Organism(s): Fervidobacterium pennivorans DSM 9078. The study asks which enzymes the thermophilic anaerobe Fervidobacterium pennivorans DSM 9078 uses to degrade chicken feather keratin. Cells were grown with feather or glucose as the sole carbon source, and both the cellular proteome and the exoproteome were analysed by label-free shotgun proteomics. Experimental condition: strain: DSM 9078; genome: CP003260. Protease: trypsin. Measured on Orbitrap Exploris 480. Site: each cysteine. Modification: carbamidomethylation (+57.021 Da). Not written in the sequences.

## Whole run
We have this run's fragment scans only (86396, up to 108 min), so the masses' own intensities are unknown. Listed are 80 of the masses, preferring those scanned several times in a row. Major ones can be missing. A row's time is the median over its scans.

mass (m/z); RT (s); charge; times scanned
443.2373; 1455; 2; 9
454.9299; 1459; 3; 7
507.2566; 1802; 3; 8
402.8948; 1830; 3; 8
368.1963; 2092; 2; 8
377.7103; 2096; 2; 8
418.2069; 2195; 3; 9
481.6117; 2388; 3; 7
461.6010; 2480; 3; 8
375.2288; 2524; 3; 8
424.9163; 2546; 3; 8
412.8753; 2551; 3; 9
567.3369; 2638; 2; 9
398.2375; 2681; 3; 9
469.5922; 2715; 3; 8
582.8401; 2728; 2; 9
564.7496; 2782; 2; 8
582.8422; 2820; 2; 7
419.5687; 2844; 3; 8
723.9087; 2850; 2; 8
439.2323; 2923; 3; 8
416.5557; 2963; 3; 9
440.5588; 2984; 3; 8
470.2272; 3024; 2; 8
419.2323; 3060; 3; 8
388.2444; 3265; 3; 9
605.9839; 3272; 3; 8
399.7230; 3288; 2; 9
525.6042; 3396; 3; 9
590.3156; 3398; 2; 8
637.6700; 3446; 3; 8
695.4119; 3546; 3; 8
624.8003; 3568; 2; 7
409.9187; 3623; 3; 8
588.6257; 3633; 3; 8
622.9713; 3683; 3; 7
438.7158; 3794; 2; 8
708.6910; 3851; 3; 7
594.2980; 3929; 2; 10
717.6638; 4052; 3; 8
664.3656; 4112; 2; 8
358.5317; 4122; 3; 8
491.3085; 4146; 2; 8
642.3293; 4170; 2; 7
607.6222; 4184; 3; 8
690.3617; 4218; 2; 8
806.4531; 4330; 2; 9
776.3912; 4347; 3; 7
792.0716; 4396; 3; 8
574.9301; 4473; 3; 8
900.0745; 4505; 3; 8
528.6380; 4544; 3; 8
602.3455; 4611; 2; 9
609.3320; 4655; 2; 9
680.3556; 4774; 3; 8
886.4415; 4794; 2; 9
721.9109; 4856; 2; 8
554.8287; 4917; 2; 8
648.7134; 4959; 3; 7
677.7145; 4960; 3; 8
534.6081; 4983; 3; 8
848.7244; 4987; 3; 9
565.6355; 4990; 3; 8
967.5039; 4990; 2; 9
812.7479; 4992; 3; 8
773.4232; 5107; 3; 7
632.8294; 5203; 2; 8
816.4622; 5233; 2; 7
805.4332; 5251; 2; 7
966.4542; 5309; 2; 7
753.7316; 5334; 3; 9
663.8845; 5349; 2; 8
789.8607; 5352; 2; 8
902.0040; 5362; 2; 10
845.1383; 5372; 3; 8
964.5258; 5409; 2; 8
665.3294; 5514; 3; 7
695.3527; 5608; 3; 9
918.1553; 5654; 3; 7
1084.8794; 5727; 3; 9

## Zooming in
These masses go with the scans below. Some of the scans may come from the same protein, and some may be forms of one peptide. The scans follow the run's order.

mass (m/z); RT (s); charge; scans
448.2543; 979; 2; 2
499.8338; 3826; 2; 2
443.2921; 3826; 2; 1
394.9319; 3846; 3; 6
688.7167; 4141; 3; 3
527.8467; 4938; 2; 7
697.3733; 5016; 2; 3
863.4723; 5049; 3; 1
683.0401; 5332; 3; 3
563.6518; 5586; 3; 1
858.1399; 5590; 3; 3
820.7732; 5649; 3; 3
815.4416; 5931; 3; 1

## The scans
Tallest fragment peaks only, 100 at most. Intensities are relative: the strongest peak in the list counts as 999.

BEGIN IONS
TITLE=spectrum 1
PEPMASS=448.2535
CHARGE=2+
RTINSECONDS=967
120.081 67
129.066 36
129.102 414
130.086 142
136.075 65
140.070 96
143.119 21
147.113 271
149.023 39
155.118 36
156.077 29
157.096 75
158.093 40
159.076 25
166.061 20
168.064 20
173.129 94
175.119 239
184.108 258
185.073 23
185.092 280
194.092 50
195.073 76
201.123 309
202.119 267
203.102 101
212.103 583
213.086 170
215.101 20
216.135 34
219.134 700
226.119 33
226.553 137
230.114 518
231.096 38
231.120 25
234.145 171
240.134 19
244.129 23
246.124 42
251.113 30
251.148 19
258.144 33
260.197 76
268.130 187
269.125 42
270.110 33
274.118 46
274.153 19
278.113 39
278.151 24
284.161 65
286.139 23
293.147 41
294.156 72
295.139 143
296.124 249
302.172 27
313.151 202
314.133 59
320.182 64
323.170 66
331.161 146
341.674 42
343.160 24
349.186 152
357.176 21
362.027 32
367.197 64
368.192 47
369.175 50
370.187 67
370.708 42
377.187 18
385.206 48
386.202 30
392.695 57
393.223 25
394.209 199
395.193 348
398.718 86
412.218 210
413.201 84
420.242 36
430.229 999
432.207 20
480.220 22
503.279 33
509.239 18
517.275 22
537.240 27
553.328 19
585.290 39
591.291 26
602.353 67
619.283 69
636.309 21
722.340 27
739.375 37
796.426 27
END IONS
Annotation: 147.113 -> y1 +K, 260.197 -> y2 +L, 503.279 -> y4 +NE, 602.353 -> y5 +V, 796.426 -> y7 +GH, 398.718 -> y7²⁺, 157.096 -> b2 +VG, 294.156 -> b3 +H, 393.223 -> b4 +V, 636.309 -> b6 +NE, 130.086 -> y1-NH3, 619.283 -> b6-NH3, 129.102 -> a2
Likeliest peptide: VGHVNELK - leaning, 65% or other - doubtful, 35%
Protein: Pyruvate, phosphate dikinase (Ferpe_0884, H9UBV4), if the peptide is right

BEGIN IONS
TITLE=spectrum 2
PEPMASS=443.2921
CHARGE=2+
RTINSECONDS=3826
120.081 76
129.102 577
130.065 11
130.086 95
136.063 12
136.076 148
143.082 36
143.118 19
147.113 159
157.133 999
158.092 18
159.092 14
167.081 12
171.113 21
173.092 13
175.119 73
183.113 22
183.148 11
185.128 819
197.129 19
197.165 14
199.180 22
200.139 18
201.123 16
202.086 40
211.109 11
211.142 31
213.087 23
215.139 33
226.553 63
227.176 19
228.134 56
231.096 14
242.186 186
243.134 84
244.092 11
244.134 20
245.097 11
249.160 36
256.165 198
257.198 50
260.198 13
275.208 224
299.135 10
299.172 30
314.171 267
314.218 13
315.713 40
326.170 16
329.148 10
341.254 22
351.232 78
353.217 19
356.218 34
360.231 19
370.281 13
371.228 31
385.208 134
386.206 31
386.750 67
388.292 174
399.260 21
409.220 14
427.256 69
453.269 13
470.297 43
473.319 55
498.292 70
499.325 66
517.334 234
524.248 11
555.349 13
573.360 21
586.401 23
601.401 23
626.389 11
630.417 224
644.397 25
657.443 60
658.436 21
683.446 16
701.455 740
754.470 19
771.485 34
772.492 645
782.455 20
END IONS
Annotation: 147.113 -> y1 +K, 275.208 -> y2 +K, 388.292 -> y3 +L, 517.334 -> y4 +E, 630.417 -> y5 +I, 315.713 -> y5²⁺, 701.455 -> y6 +A, 351.232 -> y6²⁺, 772.492 -> y7 +A, 386.750 -> y7²⁺, 185.128 -> b2 +LA, 256.165 -> b3 +A, 498.292 -> b5 +IE, 129.102 -> y1-H2O, 130.086 -> y1-NH3, 257.198 -> y2-H2O, 370.281 -> y3-H2O, 499.325 -> y4-H2O, 683.446 -> y6-H2O, 157.133 -> a2, 470.297 -> a5, 143.082 -> int. AA, 215.139 -> int. IE-CO, 242.186 -> int. LK, 243.134 -> int. IE, 314.171 -> int. AIE, 353.217 -> int. ELK-H2O, 356.218 -> int. IEL, 371.228 -> int. ELK, 385.208 -> int. AAIE, 427.256 -> int. AIEL
Likeliest peptide: LAAIELKK - confident, 99%
Protein: Pyruvate, phosphate dikinase (Ferpe_0884, H9UBV4)

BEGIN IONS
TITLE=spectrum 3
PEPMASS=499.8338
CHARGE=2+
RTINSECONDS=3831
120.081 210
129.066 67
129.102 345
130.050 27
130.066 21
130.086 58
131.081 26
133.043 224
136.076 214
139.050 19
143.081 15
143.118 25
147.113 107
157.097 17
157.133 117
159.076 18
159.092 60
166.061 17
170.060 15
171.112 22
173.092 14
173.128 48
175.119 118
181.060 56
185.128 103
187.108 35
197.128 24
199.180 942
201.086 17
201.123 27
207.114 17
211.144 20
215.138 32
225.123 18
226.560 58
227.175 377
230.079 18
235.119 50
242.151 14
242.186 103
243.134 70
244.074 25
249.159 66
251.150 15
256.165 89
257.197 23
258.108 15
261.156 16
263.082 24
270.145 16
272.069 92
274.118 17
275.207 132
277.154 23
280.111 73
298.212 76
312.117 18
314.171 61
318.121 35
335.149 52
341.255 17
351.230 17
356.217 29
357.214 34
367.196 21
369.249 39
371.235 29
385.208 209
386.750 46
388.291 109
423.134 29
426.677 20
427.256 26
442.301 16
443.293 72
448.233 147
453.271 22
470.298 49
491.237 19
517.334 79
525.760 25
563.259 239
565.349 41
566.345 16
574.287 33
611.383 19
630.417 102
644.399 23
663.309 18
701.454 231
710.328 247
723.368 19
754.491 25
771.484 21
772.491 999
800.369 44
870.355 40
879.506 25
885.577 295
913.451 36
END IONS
Relative to scan 2, the neutral mass is about 113.08 Da heavier. Recurring here: scan 2's y2, y3, y4, y5, y6, y6²⁺, y7 and y7²⁺. Moved by the same mass: scan 2's b2 to 298.212 (b3 here), b3 to 369.249 (b4 here).
Annotation: 147.113 -> y1 +K, 275.207 -> y2 +K, 388.291 -> y3 +L, 517.334 -> y4 +E, 630.417 -> y5 +I, 701.454 -> y6 +A, 351.230 -> y6²⁺, 772.491 -> y7 +A, 386.750 -> y7²⁺, 885.577 -> y8 +L, 443.293 -> y8²⁺, 227.175 -> b2 +IL, 298.212 -> b3 +A, 369.249 -> b4 +A, 129.102 -> y1-H2O, 130.086 -> y1-NH3, 257.197 -> y2-H2O, 199.180 -> a2, 341.255 -> a4, 143.081 -> int. AA, 157.133 -> int. LA-CO, 185.128 -> int. LA, 215.138 -> int. IE-CO, 225.123 -> int. IE-H2O, 242.186 -> int. LK, 243.134 -> int. IE, 256.165 -> int. LAA, 314.171 -> int. AIE, 356.217 -> int. IEL, 385.208 -> int. AAIE, 427.256 -> int. AIEL
Likeliest peptide: ILAAIELKK - confident, 99%
Protein: Pyruvate, phosphate dikinase (Ferpe_0884, H9UBV4)

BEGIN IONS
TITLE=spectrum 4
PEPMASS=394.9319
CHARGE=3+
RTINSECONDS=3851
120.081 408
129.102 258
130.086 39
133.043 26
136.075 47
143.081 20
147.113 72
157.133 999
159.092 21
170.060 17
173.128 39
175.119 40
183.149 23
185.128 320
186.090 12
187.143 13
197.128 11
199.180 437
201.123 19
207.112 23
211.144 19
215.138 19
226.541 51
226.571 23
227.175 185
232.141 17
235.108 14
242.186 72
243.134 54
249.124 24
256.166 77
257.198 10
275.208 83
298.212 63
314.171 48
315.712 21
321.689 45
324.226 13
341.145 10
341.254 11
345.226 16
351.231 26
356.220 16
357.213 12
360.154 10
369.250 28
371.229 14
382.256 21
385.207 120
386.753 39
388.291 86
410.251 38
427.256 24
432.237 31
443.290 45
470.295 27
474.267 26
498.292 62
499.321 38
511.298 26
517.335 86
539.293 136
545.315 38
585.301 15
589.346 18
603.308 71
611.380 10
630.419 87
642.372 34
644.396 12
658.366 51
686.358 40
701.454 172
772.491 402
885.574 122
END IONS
Relative to scan 3, this peptide measures about 184.12 Da heavier. Shared peaks include scan 3's y4, y5, y6, y6²⁺, y7, y7²⁺, y8 and y8²⁺.
Annotation: 147.113 -> y1 +K, 275.208 -> y2 +K, 388.291 -> y3 +L, 517.335 -> y4 +E, 630.419 -> y5 +I, 315.712 -> y5²⁺, 701.454 -> y6 +A, 351.231 -> y6²⁺, 772.491 -> y7 +A, 386.753 -> y7²⁺, 885.574 -> y8 +L, 443.290 -> y8²⁺, 185.128 -> b2 +AI, 298.212 -> b3 +I, 129.102 -> y1-H2O, 130.086 -> y1-NH3, 257.198 -> y2-H2O, 499.321 -> y4-H2O, 157.133 -> a2, 143.081 -> int. AA, 199.180 -> int. II-CO, 215.138 -> int. IE-CO, 227.175 -> int. II, 242.186 -> int. LK, 243.134 -> int. IE, 256.166 -> int. LAA, 314.171 -> int. AIE, 356.220 -> int. IEL, 369.250 -> int. ILAA, 371.229 -> int. ELK, 385.207 -> int. AAIE, 427.256 -> int. AIEL
Likeliest peptide: AIILAAIELKK - confident, 99%
Protein: Pyruvate, phosphate dikinase (Ferpe_0884, H9UBV4)

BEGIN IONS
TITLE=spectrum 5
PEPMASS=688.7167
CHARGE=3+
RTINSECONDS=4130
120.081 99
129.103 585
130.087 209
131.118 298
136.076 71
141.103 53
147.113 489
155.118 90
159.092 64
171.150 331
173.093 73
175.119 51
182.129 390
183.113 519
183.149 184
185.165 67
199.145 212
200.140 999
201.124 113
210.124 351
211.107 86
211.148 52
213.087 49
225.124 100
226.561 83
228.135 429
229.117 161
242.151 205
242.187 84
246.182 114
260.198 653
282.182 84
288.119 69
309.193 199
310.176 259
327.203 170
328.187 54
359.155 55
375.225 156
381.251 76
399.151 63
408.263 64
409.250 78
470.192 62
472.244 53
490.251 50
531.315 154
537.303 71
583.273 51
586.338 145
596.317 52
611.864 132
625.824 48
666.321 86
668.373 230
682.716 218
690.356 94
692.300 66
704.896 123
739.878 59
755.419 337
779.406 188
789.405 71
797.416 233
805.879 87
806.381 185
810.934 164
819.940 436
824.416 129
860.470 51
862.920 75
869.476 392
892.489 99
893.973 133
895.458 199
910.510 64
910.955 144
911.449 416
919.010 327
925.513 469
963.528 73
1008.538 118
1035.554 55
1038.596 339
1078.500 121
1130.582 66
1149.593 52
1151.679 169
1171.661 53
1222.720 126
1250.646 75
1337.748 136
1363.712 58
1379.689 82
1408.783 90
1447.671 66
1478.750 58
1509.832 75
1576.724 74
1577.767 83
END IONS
Annotation: 147.113 -> y1 +K, 260.198 -> y2 +L, 375.225 -> y3 +D, 531.315 -> y5 +GV, 668.373 -> y6 +H, 797.416 -> y7 +E, 925.513 -> y8 +K, 1038.596 -> y9 +I, 1151.679 -> y10 +L, 1222.720 -> y11 +A, 611.864 -> y11²⁺, 1337.748 -> y12 +D, 1408.783 -> y13 +A, 704.896 -> y13²⁺, 1509.832 -> y14 +T, 755.419 -> y14²⁺, 819.940 -> y15²⁺ +E, 869.476 -> y16²⁺ +V, 919.010 -> y17²⁺ +V, 228.135 -> b2 +QV, 327.203 -> b3 +V, 129.103 -> y1-H2O, 130.087 -> y1-NH3, 242.187 -> y2-H2O, 779.406 -> y7-H2O, 810.934 -> y15-H2O²⁺, 860.470 -> y16-H2O²⁺, 210.124 -> b2-H2O, 211.107 -> b2-NH3, 309.193 -> b3-H2O, 310.176 -> b3-NH3, 408.263 -> b4-H2O, 409.250 -> b4-NH3, 537.303 -> b5-H2O, 824.416 -> b8-H2O, 895.458 -> b9-H2O, 1008.538 -> b10-H2O, 893.973 -> b17-H2O²⁺, 200.140 -> a2, 682.716 -> parent-H2O³⁺, 171.150 -> int. VV-CO, 173.093 -> int. TA, 199.145 -> int. VV, 201.124 -> int. VE-CO, 229.117 -> int. VE, 288.119 -> int. TAD, 328.187 -> int. VVE, 359.155 -> int. TADA
Likeliest peptide: QVVVETADALIKEHGVDLK - confident, 99%
Protein: Pyruvate, phosphate dikinase (Ferpe_0884, H9UBV4)

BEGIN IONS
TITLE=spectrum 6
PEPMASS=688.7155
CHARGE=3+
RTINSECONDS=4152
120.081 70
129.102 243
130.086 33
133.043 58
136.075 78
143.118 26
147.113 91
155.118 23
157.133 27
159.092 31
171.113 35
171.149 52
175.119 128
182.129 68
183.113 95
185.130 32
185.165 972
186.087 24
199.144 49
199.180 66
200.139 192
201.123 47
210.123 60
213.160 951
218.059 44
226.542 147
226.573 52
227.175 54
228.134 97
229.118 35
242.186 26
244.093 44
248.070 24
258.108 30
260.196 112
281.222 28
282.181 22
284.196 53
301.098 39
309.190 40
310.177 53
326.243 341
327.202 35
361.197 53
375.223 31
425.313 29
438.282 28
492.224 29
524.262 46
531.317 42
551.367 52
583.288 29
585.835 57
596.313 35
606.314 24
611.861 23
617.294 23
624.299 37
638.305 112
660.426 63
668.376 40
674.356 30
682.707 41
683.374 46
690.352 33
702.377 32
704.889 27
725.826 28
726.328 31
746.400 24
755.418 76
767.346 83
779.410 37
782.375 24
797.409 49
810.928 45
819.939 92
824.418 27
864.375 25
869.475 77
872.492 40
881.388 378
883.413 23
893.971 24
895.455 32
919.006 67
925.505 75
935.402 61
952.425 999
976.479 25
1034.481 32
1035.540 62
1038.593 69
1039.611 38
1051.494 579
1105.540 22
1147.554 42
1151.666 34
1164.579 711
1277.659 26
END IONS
Same precursor as scan 5 and at about the same time. Recurring here: that scan's y9, y10, y11²⁺, y13²⁺, y14²⁺, y15²⁺, y16²⁺ and y17²⁺.
Annotation: 147.113 -> y1 +K, 260.196 -> y2 +L, 375.223 -> y3 +D, 531.317 -> y5 +GV, 668.376 -> y6 +H, 797.409 -> y7 +E, 925.505 -> y8 +K, 1038.593 -> y9 +I, 1151.666 -> y10 +L, 611.861 -> y11²⁺ +A, 704.889 -> y13²⁺ +AD, 755.418 -> y14²⁺ +T, 819.939 -> y15²⁺ +E, 869.475 -> y16²⁺ +V, 919.006 -> y17²⁺ +V, 228.134 -> b2 +QV, 327.202 -> b3 +V, 129.102 -> y1-H2O, 130.086 -> y1-NH3, 242.186 -> y2-H2O, 779.410 -> y7-H2O, 746.400 -> y14-H2O²⁺, 810.928 -> y15-H2O²⁺, 210.123 -> b2-H2O, 309.190 -> b3-H2O, 310.177 -> b3-NH3, 824.418 -> b8-H2O, 895.455 -> b9-H2O, 893.971 -> b17-H2O²⁺, 200.139 -> a2, 682.707 -> parent-H2O³⁺
Likeliest peptide: QVVVETADALIKEHGVDLK - confident, 99%
Protein: Pyruvate, phosphate dikinase (Ferpe_0884, H9UBV4)
Looks chimeric with: VILVANENYWR [z=2] - 175.119 -> y1, 213.160 -> b2, 326.243 -> b3, 361.197 -> y2, 425.313 -> b4, 524.262 -> y3, 638.305 -> y4, 767.346 -> y5, 881.388 -> y6, 952.425 -> y7, 1051.494 -> y8, 1164.579 -> y9, 1277.659 -> y10

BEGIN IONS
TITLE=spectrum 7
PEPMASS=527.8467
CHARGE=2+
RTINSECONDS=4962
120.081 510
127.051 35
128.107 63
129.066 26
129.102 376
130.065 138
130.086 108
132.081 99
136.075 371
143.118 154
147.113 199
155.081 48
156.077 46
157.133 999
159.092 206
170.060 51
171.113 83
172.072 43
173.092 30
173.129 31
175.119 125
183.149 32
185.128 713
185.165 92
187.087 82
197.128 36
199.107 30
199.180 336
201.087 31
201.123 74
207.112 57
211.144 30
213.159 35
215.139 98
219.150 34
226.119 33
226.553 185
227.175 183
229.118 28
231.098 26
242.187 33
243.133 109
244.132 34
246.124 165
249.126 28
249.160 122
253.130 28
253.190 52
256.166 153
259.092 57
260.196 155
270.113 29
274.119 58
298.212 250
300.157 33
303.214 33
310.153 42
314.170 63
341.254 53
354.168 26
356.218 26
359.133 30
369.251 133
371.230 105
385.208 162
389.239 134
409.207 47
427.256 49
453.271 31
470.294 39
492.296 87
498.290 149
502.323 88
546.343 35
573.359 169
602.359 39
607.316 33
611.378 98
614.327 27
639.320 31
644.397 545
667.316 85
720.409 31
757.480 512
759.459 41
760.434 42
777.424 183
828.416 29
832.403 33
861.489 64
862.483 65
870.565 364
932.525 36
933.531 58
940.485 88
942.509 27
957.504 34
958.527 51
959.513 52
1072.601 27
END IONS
Compared with scan 4, the neutral mass is about 128.10 Da lighter. Recurring here: scan 4's b2, b3 and y1. Shifted by that mass: scan 4's y3 to 260.196 (y2 here), y4 to 389.239 (y3 here), y5 to 502.323 (y4 here), y6 to 573.359 (y5 here), y7 to 644.397 (y6 here).
Annotation: 147.113 -> y1 +K, 260.196 -> y2 +L, 389.239 -> y3 +E, 502.323 -> y4 +I, 573.359 -> y5 +A, 644.397 -> y6 +A, 757.480 -> y7 +L, 870.565 -> y8 +I, 185.128 -> b2 +AI, 298.212 -> b3 +I, 129.102 -> y1-H2O, 130.086 -> y1-NH3, 242.187 -> y2-H2O, 371.230 -> y3-H2O, 157.133 -> a2, 256.166 -> int. LAA, 314.170 -> int. AIE, 356.218 -> int. IEL, 369.251 -> int. ILAA, 385.208 -> int. AAIE, 427.256 -> int. AIEL
Likeliest peptide: AIILAAIELK - confident, 99%
Protein: Pyruvate, phosphate dikinase (Ferpe_0884, H9UBV4)

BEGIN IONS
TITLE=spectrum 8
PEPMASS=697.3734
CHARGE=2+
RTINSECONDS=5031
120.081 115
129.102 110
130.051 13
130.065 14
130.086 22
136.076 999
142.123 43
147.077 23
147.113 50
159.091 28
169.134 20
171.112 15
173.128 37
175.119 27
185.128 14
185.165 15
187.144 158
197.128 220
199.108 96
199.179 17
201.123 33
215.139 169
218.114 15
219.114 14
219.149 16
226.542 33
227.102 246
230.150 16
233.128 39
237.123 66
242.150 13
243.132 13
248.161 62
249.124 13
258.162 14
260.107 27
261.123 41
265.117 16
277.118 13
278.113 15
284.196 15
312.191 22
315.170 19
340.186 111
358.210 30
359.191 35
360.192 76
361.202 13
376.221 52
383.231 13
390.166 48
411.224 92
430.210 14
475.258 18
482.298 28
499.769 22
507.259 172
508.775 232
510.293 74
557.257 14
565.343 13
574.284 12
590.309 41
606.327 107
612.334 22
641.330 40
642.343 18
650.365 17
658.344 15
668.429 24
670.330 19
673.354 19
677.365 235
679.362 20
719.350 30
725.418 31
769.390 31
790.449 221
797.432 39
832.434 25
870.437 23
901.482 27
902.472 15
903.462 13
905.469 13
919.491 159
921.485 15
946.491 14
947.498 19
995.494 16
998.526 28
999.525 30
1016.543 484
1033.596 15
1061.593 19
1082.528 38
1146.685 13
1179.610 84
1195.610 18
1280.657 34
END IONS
Annotation: 147.113 -> y1 +K, 248.161 -> y2 +T, 376.221 -> y3 +Q, 507.259 -> y4 +M, 606.327 -> y5 +V, 677.365 -> y6 +A, 790.449 -> y7 +I, 919.491 -> y8 +E, 1016.543 -> y9 +P, 508.775 -> y9²⁺, 1179.610 -> y10 +Y, 590.309 -> y10²⁺, 1280.657 -> y11 +T, 215.139 -> b2 +IT, 475.258 -> b4 +YP, 129.102 -> y1-H2O, 130.086 -> y1-NH3, 230.150 -> y2-H2O, 358.210 -> y3-H2O, 359.191 -> y3-NH3, 901.482 -> y8-H2O, 902.472 -> y8-NH3, 998.526 -> y9-H2O, 999.525 -> y9-NH3, 499.769 -> y9-H2O²⁺, 197.128 -> b2-H2O, 360.192 -> b3-H2O, 187.144 -> a2, 171.112 -> int. AV, 185.128 -> int. IA, 199.108 -> int. PE-CO, 227.102 -> int. PE, 233.128 -> int. YP-CO, 237.123 -> int. TY-CO, 243.132 -> int. EI, 260.107 -> int. MQ, 261.123 -> int. YP, 265.117 -> int. TY, 284.196 -> int. IAV, 340.186 -> int. PEI, 390.166 -> int. YPE, 411.224 -> int. PEIA, 430.210 -> int. AVMQ, 510.293 -> int. PEIAV, 641.330 -> int. PEIAVM, 136.076 -> immonium Y
Likeliest peptide: ITYPEIAVMQTK - confident, 99%
Protein: Pyruvate, phosphate dikinase (Ferpe_0884, H9UBV4)

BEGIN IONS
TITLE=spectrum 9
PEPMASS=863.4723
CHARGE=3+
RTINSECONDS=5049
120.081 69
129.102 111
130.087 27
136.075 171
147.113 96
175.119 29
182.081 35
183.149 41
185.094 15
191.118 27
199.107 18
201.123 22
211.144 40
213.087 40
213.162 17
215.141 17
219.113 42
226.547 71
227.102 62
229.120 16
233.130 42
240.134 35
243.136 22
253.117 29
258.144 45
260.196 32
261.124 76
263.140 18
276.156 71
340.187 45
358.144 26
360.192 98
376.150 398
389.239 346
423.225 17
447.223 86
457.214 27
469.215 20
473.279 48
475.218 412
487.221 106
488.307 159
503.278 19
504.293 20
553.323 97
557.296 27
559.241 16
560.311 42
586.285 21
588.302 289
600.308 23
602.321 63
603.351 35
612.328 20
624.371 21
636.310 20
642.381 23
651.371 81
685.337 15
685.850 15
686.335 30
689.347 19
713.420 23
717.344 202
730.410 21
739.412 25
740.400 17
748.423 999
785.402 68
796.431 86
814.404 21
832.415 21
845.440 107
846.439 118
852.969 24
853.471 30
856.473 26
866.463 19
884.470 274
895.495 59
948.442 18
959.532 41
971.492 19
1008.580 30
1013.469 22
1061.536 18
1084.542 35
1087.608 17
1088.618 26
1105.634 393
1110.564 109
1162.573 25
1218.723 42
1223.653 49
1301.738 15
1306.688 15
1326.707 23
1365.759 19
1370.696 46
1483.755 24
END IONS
Annotation: 147.113 -> y1 +K, 260.196 -> y2 +L, 389.239 -> y3 +E, 503.278 -> y4 +N, 739.412 -> y6 +HV, 796.431 -> y7 +G, 895.495 -> y8 +V, 1008.580 -> y9 +L, 1105.634 -> y10 +P, 553.323 -> y10²⁺, 1218.723 -> y11 +I, 1365.759 -> y12 +M(ox), 852.969 -> y15²⁺ +PEI, 258.144 -> b2 +KE, 557.296 -> b5 +EGI, 686.335 -> b6 +E, 785.402 -> b7 +V, 884.470 -> b8 +V, 1110.564 -> b10 +PE, 1223.653 -> b11 +I, 612.328 -> b11²⁺, 1370.696 -> b12 +M(ox), 685.850 -> b12²⁺, 1483.755 -> b13 +I, 129.102 -> y1-H2O, 130.087 -> y1-NH3, 243.136 -> y4-H2O²⁺, 1088.618 -> y10-NH3, 240.134 -> b2-H2O, 185.094 -> b3-H2O²⁺, 866.463 -> b8-H2O, 1306.688 -> b12-CH4SO, 856.473 -> a8, 340.187 -> int. PEI, 487.221 -> int. PEIM(ox), 504.293 -> int. PLVGH, 600.308 -> int. PEIM(ox)I, 853.471 -> y15²⁺ M+1
Likeliest peptide: KEEGIEVVPEIM(ox)IPLVGHVNELK - confident, 99%
Protein: Pyruvate, phosphate dikinase (Ferpe_0884, H9UBV4)

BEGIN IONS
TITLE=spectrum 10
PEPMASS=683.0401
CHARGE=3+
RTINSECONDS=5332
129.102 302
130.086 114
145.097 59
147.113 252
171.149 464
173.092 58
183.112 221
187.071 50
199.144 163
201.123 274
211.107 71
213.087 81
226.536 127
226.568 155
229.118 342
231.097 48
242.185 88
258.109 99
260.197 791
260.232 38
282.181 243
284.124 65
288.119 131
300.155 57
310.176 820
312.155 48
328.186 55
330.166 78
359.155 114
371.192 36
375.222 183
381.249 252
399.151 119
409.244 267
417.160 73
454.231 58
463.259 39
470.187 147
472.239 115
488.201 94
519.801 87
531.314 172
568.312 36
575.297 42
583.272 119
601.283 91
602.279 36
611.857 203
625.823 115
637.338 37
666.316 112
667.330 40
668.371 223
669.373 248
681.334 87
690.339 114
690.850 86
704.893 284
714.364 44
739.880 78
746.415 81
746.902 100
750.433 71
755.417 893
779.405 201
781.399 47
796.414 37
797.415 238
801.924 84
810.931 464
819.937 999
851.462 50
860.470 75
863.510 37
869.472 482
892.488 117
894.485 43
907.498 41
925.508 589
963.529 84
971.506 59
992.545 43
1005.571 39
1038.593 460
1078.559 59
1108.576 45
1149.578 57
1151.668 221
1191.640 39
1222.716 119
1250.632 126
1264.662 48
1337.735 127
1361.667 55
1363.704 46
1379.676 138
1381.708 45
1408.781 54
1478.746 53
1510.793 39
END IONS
Against scan 6, the neutral mass is about 17.03 Da lighter. Recurring here: that scan's y8, y9, y10, y11²⁺, y13²⁺, y14²⁺, y15²⁺ and y16²⁺. Moved by the same mass: scan 6's b2 to 211.107, b3 to 310.176.
Annotation: 147.113 -> y1 +K, 260.197 -> y2 +L, 375.222 -> y3 +D, 531.314 -> y5 +GV, 668.371 -> y6 +H, 797.415 -> y7 +E, 925.508 -> y8 +K, 463.259 -> y8²⁺, 1038.593 -> y9 +I, 519.801 -> y9²⁺, 1151.668 -> y10 +L, 1222.716 -> y11 +A, 611.857 -> y11²⁺, 1337.735 -> y12 +D, 669.373 -> y12²⁺, 1408.781 -> y13 +A, 704.893 -> y13²⁺, 755.417 -> y14²⁺ +T, 819.937 -> y15²⁺ +E, 869.472 -> y16²⁺ +V, 211.107 -> b2 +(pyro)-QV, 310.176 -> b3 +V, 409.244 -> b4 +V, 129.102 -> y1-H2O, 130.086 -> y1-NH3, 242.185 -> y2-H2O, 779.405 -> y7-H2O, 907.498 -> y8-H2O, 746.415 -> y14-H2O²⁺, 746.902 -> y14-NH3²⁺, 810.931 -> y15-H2O²⁺, 860.470 -> y16-H2O²⁺, 183.112 -> a2, 282.181 -> a3, 381.249 -> a4, 145.097 -> int. TA-CO, 171.149 -> int. VV-CO, 173.092 -> int. TA, 187.071 -> int. AD, 199.144 -> int. VV, 201.123 -> int. VE-CO, 213.087 -> int. ET-H2O, 229.118 -> int. VE, 231.097 -> int. ET, 258.109 -> int. ADA, 288.119 -> int. TAD, 300.155 -> int. DAL, 312.155 -> int. VET-H2O, 328.186 -> int. VVE, 330.166 -> int. VET, 359.155 -> int. TADA, 371.192 -> int. ADAL, 417.160 -> int. ETAD
Likeliest peptide: (pyro)-QVVVETADALIKEHGVDLK - confident, 99%
Protein: Pyruvate, phosphate dikinase (Ferpe_0884, H9UBV4)

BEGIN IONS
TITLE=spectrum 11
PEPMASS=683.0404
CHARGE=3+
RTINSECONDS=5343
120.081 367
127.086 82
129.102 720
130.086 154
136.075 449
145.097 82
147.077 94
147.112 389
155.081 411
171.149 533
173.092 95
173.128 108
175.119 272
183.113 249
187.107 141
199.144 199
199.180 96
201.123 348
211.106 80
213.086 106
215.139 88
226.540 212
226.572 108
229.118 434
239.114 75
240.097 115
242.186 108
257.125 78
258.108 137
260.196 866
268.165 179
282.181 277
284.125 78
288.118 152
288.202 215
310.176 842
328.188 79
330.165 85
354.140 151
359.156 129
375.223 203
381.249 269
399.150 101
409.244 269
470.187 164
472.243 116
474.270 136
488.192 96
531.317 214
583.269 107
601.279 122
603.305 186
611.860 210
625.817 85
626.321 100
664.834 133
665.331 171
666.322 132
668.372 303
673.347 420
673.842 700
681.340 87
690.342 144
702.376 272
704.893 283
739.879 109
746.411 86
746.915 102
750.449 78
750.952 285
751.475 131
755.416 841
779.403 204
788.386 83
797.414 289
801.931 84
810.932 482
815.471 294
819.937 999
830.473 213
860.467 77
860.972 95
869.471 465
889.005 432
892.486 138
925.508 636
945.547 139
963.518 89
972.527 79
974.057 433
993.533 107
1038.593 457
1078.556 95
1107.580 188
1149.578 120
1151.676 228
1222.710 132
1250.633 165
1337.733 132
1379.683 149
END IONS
Same precursor as scan 10 and at about the same time. Recurring here: that scan's y10, y11, y11²⁺, y12, y13²⁺, y14²⁺, y15²⁺ and y16²⁺.
Annotation: 147.112 -> y1 +K, 260.196 -> y2 +L, 375.223 -> y3 +D, 531.317 -> y5 +GV, 668.372 -> y6 +H, 797.414 -> y7 +E, 925.508 -> y8 +K, 1038.593 -> y9 +I, 1151.676 -> y10 +L, 1222.710 -> y11 +A, 611.860 -> y11²⁺, 1337.733 -> y12 +D, 704.893 -> y13²⁺ +A, 755.416 -> y14²⁺ +T, 819.937 -> y15²⁺ +E, 869.471 -> y16²⁺ +V, 211.106 -> b2 +(pyro)-QV, 310.176 -> b3 +V, 409.244 -> b4 +V, 129.102 -> y1-H2O, 130.086 -> y1-NH3, 242.186 -> y2-H2O, 779.403 -> y7-H2O, 746.411 -> y14-H2O²⁺, 810.932 -> y15-H2O²⁺, 860.467 -> y16-H2O²⁺, 183.113 -> a2, 282.181 -> a3, 381.249 -> a4, 145.097 -> int. TA-CO, 155.081 -> int. TA-H2O, 171.149 -> int. VV-CO, 173.092 -> int. TA, 199.144 -> int. VV, 201.123 -> int. VE-CO, 229.118 -> int. VE, 258.108 -> int. ADA, 288.118 -> int. TAD, 328.188 -> int. VVE, 330.165 -> int. VET, 359.156 -> int. TADA, 746.915 -> y14-H2O²⁺ M+1, 860.972 -> y16-H2O²⁺ M+1
Likeliest peptide: (pyro)-QVVVETADALIKEHGVDLK - confident, 99%
Protein: Pyruvate, phosphate dikinase (Ferpe_0884, H9UBV4)

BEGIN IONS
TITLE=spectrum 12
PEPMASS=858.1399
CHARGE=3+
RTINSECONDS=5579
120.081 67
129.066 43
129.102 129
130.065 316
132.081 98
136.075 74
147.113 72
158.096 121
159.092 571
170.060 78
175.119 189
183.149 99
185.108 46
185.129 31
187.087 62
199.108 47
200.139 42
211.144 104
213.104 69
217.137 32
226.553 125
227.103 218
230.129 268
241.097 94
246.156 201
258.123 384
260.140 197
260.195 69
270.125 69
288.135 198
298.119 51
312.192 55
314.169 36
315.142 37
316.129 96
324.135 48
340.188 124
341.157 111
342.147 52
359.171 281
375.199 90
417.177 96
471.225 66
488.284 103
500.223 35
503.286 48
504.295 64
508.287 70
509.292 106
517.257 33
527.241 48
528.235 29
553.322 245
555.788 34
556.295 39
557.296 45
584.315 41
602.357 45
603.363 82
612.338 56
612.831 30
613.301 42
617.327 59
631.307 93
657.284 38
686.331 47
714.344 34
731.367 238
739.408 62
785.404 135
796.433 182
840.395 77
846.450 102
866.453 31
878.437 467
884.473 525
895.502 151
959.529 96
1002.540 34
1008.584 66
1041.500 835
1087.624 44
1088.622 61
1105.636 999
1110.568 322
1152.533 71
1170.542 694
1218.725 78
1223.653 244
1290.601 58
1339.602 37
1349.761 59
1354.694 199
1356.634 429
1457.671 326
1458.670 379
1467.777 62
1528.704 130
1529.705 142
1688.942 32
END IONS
Against scan 9, the neutral mass is about 16.00 Da lighter. Recurring here: scan 9's y4, y6, y7, y8, y9, y10, y10²⁺ and y11. Shifted by that mass: that scan's b12 to 1354.694, b13 to 1467.777, y12 to 1349.761.
Annotation: 147.113 -> y1 +K, 260.195 -> y2 +L, 503.286 -> y4 +NE, 602.357 -> y5 +V, 739.408 -> y6 +H, 796.433 -> y7 +G, 895.502 -> y8 +V, 1008.584 -> y9 +L, 1105.636 -> y10 +P, 553.322 -> y10²⁺, 1218.725 -> y11 +I, 1349.761 -> y12 +M, 1688.942 -> y15 +PEI, 557.296 -> b5, 686.331 -> b6 +E, 785.404 -> b7 +V, 884.473 -> b8 +V, 1110.568 -> b10 +PE, 555.788 -> b10²⁺, 1223.653 -> b11 +I, 1354.694 -> b12 +M, 1467.777 -> b13 +I, 129.102 -> y1-H2O, 1087.624 -> y10-H2O, 340.188 -> int. PEI, 471.225 -> int. PEIM, 504.295 -> int. PLVGH, 584.315 -> int. PEIMI, 603.363 -> int. PLVGHV
Likeliest peptide: KEEGIEVVPEIMIPLVGHVNELK - confident, 99%
Protein: Pyruvate, phosphate dikinase (Ferpe_0884, H9UBV4)
Looks chimeric with: WATWEYFNELEAR [z=2] - 175.119 -> y1, 246.156 -> y2, 258.123 -> b2, 359.171 -> b3, 375.199 -> y3, 488.284 -> y4, 617.327 -> y5, 731.367 -> y6, 878.437 -> y7, 1041.500 -> y8, 1170.542 -> y9, 1457.671 -> y11, 1528.704 -> y12

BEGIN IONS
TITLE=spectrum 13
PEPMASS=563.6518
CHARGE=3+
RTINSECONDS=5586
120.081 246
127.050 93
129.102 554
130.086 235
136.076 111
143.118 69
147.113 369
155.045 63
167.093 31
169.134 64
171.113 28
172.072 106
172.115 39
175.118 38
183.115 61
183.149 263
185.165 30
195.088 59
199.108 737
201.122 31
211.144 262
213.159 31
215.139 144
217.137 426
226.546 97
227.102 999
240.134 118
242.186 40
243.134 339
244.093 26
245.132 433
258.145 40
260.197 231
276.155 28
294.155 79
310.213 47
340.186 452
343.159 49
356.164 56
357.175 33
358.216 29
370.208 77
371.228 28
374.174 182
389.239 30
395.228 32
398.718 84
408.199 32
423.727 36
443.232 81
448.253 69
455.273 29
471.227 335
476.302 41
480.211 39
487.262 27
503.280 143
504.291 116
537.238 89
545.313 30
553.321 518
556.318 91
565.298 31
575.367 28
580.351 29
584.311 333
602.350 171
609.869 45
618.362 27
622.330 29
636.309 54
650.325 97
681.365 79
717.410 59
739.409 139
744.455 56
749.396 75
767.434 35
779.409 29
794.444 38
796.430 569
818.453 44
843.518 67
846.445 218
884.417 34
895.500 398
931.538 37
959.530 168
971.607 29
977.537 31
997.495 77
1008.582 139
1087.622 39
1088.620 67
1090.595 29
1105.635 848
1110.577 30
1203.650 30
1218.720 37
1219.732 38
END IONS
Against scan 12, this peptide measures about 883.46 Da lighter. Recurring here: scan 12's y5, y6, y7, y8, y9, y10, y10²⁺ and y11. Moved by the same mass: that scan's b10 to 227.102 (b2 here), b11 to 340.186 (b3 here), b12 to 471.227 (b4 here), b13 to 584.311 (b5 here).
Annotation: 147.113 -> y1 +K, 260.197 -> y2 +L, 389.239 -> y3 +E, 503.280 -> y4 +N, 602.350 -> y5 +V, 739.409 -> y6 +H, 370.208 -> y6²⁺, 796.430 -> y7 +G, 398.718 -> y7²⁺, 895.500 -> y8 +V, 448.253 -> y8²⁺, 1008.582 -> y9 +L, 1105.635 -> y10 +P, 553.321 -> y10²⁺, 1218.720 -> y11 +I, 609.869 -> y11²⁺, 227.102 -> b2 +PE, 340.186 -> b3 +I, 471.227 -> b4 +M, 584.311 -> b5 +I, 681.365 -> b6 +P, 794.444 -> b7 +L, 129.102 -> y1-H2O, 130.086 -> y1-NH3, 242.186 -> y2-H2O, 371.228 -> y3-H2O, 779.409 -> y7-NH3, 1087.622 -> y10-H2O, 199.108 -> a2, 443.232 -> a4, 556.318 -> a5, 167.093 -> int. GH-CO, 183.149 -> int. IP-CO, 185.165 -> int. LV-CO, 195.088 -> int. GH, 211.144 -> int. IP, 213.159 -> int. LV, 215.139 -> int. EI-CO, 217.137 -> int. IM-CO, 243.134 -> int. EI, 244.093 -> int. NE, 245.132 -> int. IM, 294.155 -> int. VGH, 310.213 -> int. PLV, 343.159 -> int. VNE, 356.164 -> int. EIM-H2O, 357.175 -> int. NEL, 358.216 -> int. IMI, 374.174 -> int. EIM, 408.199 -> int. GHVN, 487.262 -> int. EIMI, 504.291 -> int. PLVGH, 1219.732 -> y11 M+1
Likeliest peptide: PEIMIPLVGHVNELK - confident, 99%
Protein: Pyruvate, phosphate dikinase (Ferpe_0884, H9UBV4)

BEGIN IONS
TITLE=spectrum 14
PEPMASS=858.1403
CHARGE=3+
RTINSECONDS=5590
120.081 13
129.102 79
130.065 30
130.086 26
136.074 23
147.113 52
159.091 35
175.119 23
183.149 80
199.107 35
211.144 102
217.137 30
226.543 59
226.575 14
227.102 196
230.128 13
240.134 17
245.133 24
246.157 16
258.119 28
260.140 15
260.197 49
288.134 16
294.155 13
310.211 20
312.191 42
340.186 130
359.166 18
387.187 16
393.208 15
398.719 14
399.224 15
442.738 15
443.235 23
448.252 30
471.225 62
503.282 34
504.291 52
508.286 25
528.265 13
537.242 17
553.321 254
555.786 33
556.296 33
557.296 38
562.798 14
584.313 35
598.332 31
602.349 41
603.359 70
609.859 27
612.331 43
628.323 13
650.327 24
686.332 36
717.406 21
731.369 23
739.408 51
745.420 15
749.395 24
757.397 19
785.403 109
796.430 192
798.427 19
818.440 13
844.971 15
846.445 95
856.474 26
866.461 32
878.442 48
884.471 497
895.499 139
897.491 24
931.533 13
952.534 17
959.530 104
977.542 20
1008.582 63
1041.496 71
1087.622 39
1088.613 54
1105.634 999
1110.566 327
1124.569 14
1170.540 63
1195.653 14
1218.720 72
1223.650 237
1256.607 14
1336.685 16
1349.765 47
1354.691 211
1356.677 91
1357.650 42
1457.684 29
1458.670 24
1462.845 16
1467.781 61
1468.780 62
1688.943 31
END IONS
The same precursor as scan 12 and at about the same time. Recurring here: that scan's y7, y8, y9, y10, y10²⁺, y11, y12 and y15.
Annotation: 147.113 -> y1 +K, 260.197 -> y2 +L, 503.282 -> y4 +NE, 602.349 -> y5 +V, 739.408 -> y6 +H, 796.430 -> y7 +G, 398.719 -> y7²⁺, 895.499 -> y8 +V, 448.252 -> y8²⁺, 1008.582 -> y9 +L, 1105.634 -> y10 +P, 553.321 -> y10²⁺, 1218.720 -> y11 +I, 609.859 -> y11²⁺, 1349.765 -> y12 +M, 1462.845 -> y13 +I, 1688.943 -> y15 +PE, 844.971 -> y15²⁺, 387.187 -> b3 +KEE, 557.296 -> b5 +GI, 686.332 -> b6 +E, 785.403 -> b7 +V, 393.208 -> b7²⁺, 884.471 -> b8 +V, 442.738 -> b8²⁺, 1110.566 -> b10 +PE, 555.786 -> b10²⁺, 1223.650 -> b11 +I, 612.331 -> b11²⁺, 1354.691 -> b12 +M, 1467.781 -> b13 +I, 129.102 -> y1-H2O, 130.086 -> y1-NH3, 1087.622 -> y10-H2O, 1088.613 -> y10-NH3, 240.134 -> b2-H2O, 866.461 -> b8-H2O, 1336.685 -> b12-H2O, 856.474 -> a8, 1195.653 -> a11, 183.149 -> int. IP-CO, 199.107 -> int. PE-CO, 211.144 -> int. IP, 217.137 -> int. IM-CO, 227.102 -> int. PE, 245.133 -> int. IM, 294.155 -> int. VGH, 310.211 -> int. PLV, 340.186 -> int. PEI, 399.224 -> int. GIEV, 471.225 -> int. PEIM, 504.291 -> int. PLVGH, 584.313 -> int. PEIMI, 603.359 -> int. PLVGHV, 1468.780 -> b13 M+1
Likeliest peptide: KEEGIEVVPEIMIPLVGHVNELK - confident, 99%
Protein: Pyruvate, phosphate dikinase (Ferpe_0884, H9UBV4)

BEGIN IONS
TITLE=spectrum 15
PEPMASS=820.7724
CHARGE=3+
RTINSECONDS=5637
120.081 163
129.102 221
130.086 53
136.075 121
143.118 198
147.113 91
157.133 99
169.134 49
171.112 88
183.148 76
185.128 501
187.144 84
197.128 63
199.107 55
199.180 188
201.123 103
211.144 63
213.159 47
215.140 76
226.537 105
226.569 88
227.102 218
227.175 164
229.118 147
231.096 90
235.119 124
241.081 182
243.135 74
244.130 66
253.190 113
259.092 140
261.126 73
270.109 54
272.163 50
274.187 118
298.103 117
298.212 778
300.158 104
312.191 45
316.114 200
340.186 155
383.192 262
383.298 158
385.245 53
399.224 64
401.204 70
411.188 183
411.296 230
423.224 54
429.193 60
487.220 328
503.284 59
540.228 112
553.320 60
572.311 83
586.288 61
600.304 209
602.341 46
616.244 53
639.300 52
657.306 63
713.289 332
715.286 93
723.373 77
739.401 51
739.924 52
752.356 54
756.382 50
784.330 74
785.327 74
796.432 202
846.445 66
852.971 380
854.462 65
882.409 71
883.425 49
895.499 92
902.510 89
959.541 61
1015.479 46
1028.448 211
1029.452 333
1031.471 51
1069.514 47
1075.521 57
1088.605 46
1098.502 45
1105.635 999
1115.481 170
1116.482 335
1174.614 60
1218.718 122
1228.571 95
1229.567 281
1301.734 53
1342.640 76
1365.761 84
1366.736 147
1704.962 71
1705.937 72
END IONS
Compared with scan 9, the neutral mass is about 128.10 Da lighter. Recurring here: that scan's y6, y7, y8, y10, y10²⁺, y11, y12 and y15²⁺. Moved by the same mass: that scan's b5 to 429.193 (b4 here), b7 to 657.306 (b6 here), b8 to 756.382 (b7 here).
Annotation: 147.113 -> y1 +K, 503.284 -> y4 +NEL, 602.341 -> y5 +V, 739.401 -> y6 +H, 796.432 -> y7 +G, 895.499 -> y8 +V, 1105.635 -> y10 +PL, 553.320 -> y10²⁺, 1218.718 -> y11 +I, 1365.761 -> y12 +M(ox), 739.924 -> y13²⁺ +I, 852.971 -> y15²⁺ +PE, 902.510 -> y16²⁺ +V, 259.092 -> b2 +EE, 316.114 -> b3 +G, 429.193 -> b4 +I, 657.306 -> b6 +EV, 756.382 -> b7 +V, 129.102 -> y1-H2O, 130.086 -> y1-NH3, 243.135 -> y4-H2O²⁺, 1088.605 -> y10-NH3, 241.081 -> b2-H2O, 298.103 -> b3-H2O, 411.188 -> b4-H2O, 540.228 -> b5-H2O, 639.300 -> b6-H2O, 231.096 -> a2, 401.204 -> a4, 340.186 -> int. PEI, 399.224 -> int. GIEV, 487.220 -> int. PEIM(ox), 600.304 -> int. PEIM(ox)I
Likeliest peptide: EEGIEVVPEIM(ox)IPLVGHVNELK - confident, 99%
Protein: Pyruvate, phosphate dikinase (Ferpe_0884, H9UBV4)

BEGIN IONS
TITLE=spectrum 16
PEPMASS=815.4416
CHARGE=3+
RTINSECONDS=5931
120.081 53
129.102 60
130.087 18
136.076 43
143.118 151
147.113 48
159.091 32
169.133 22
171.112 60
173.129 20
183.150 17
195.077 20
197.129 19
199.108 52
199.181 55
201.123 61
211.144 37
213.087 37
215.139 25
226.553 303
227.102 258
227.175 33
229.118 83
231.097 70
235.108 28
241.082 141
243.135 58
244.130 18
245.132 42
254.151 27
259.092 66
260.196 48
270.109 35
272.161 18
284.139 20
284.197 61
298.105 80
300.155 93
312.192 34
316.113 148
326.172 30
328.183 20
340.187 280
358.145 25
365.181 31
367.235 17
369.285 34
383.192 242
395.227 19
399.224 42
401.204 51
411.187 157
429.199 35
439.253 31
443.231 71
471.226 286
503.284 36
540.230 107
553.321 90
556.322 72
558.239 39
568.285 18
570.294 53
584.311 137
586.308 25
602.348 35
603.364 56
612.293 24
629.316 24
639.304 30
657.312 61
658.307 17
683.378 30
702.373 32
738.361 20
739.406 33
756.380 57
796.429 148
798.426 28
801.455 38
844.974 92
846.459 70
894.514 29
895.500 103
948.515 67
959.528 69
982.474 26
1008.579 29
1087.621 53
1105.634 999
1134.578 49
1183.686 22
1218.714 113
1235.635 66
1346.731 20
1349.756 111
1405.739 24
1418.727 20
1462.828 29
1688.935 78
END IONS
Relative to scan 15, the neutral mass is about 15.99 Da lighter. Recurring here: that scan's y4, y5, y6, y7, y8, y10, y10²⁺ and y11. Shifted by that mass, divided by the ion's charge: that scan's y12 to 1349.756, y15²⁺ to 844.974, y16²⁺ to 894.514.
Annotation: 147.113 -> y1 +K, 260.196 -> y2 +L, 503.284 -> y4 +NE, 602.348 -> y5 +V, 739.406 -> y6 +H, 796.429 -> y7 +G, 895.500 -> y8 +V, 1008.579 -> y9 +L, 1105.634 -> y10 +P, 553.321 -> y10²⁺, 1218.714 -> y11 +I, 1349.756 -> y12 +M, 1462.828 -> y13 +I, 1688.935 -> y15 +PE, 844.974 -> y15²⁺, 894.514 -> y16²⁺ +V, 259.092 -> b2 +EE, 316.113 -> b3 +G, 429.199 -> b4 +I, 558.239 -> b5 +E, 657.312 -> b6 +V, 756.380 -> b7 +V, 982.474 -> b9 +PE, 129.102 -> y1-H2O, 130.087 -> y1-NH3, 243.135 -> y4-H2O²⁺, 439.253 -> y8-H2O²⁺, 1087.621 -> y10-H2O, 241.082 -> b2-H2O, 298.105 -> b3-H2O, 411.187 -> b4-H2O, 540.230 -> b5-H2O, 639.304 -> b6-H2O, 738.361 -> b7-H2O, 1418.727 -> b13-H2O, 231.097 -> a2, 401.204 -> a4, 629.316 -> a6, 143.118 -> int. GI-CO, 169.133 -> int. VP-CO, 171.112 -> int. GI, 183.150 -> int. IP-CO, 197.129 -> int. VP, 199.108 -> int. PE-CO, 201.123 -> int. EV-CO, 211.144 -> int. IP, 227.102 -> int. PE, 229.118 -> int. EV, 245.132 -> int. IM, 300.155 -> int. EGI, 326.172 -> int. VPE, 340.187 -> int. PEI, 367.235 -> int. PLVG, 399.224 -> int. GIEV, 471.226 -> int. PEIM, 584.311 -> int. PEIMI, 603.364 -> int. PLVGHV
Likeliest peptide: EEGIEVVPEIMIPLVGHVNELK - confident, 99%
Protein: Pyruvate, phosphate dikinase (Ferpe_0884, H9UBV4)

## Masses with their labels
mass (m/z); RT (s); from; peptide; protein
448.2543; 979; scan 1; VGHVNELK (uncertain); Pyruvate, phosphate dikinase (H9UBV4), if the peptide is right
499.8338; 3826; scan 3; ILAAIELKK; Pyruvate, phosphate dikinase (H9UBV4)
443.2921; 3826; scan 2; LAAIELKK; Pyruvate, phosphate dikinase (H9UBV4)
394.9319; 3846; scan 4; AIILAAIELKK; Pyruvate, phosphate dikinase (H9UBV4)
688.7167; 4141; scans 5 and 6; QVVVETADALIKEHGVDLK; Pyruvate, phosphate dikinase (H9UBV4)
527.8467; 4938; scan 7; AIILAAIELK; Pyruvate, phosphate dikinase (H9UBV4)
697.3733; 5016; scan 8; ITYPEIAVMQTK; Pyruvate, phosphate dikinase (H9UBV4)
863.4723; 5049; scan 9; KEEGIEVVPEIM(ox)IPLVGHVNELK; Pyruvate, phosphate dikinase (H9UBV4)
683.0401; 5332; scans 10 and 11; (pyro)-QVVVETADALIKEHGVDLK; Pyruvate, phosphate dikinase (H9UBV4)
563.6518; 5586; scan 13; PEIMIPLVGHVNELK; Pyruvate, phosphate dikinase (H9UBV4)
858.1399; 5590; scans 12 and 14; KEEGIEVVPEIMIPLVGHVNELK; Pyruvate, phosphate dikinase (H9UBV4)
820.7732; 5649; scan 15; EEGIEVVPEIM(ox)IPLVGHVNELK; Pyruvate, phosphate dikinase (H9UBV4)
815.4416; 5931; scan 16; EEGIEVVPEIMIPLVGHVNELK; Pyruvate, phosphate dikinase (H9UBV4)

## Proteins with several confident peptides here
- Scans 2, 3, 4, 5, 6, 7, 8, 9, 10, 11, 12, 13, 14, 15 and 16: 9 peptides of Pyruvate, phosphate dikinase (Ferpe_0884, H9UBV4). These scans cover residues 677-721 and 725-743 of its 881 residues. Scan 1 may belong here too.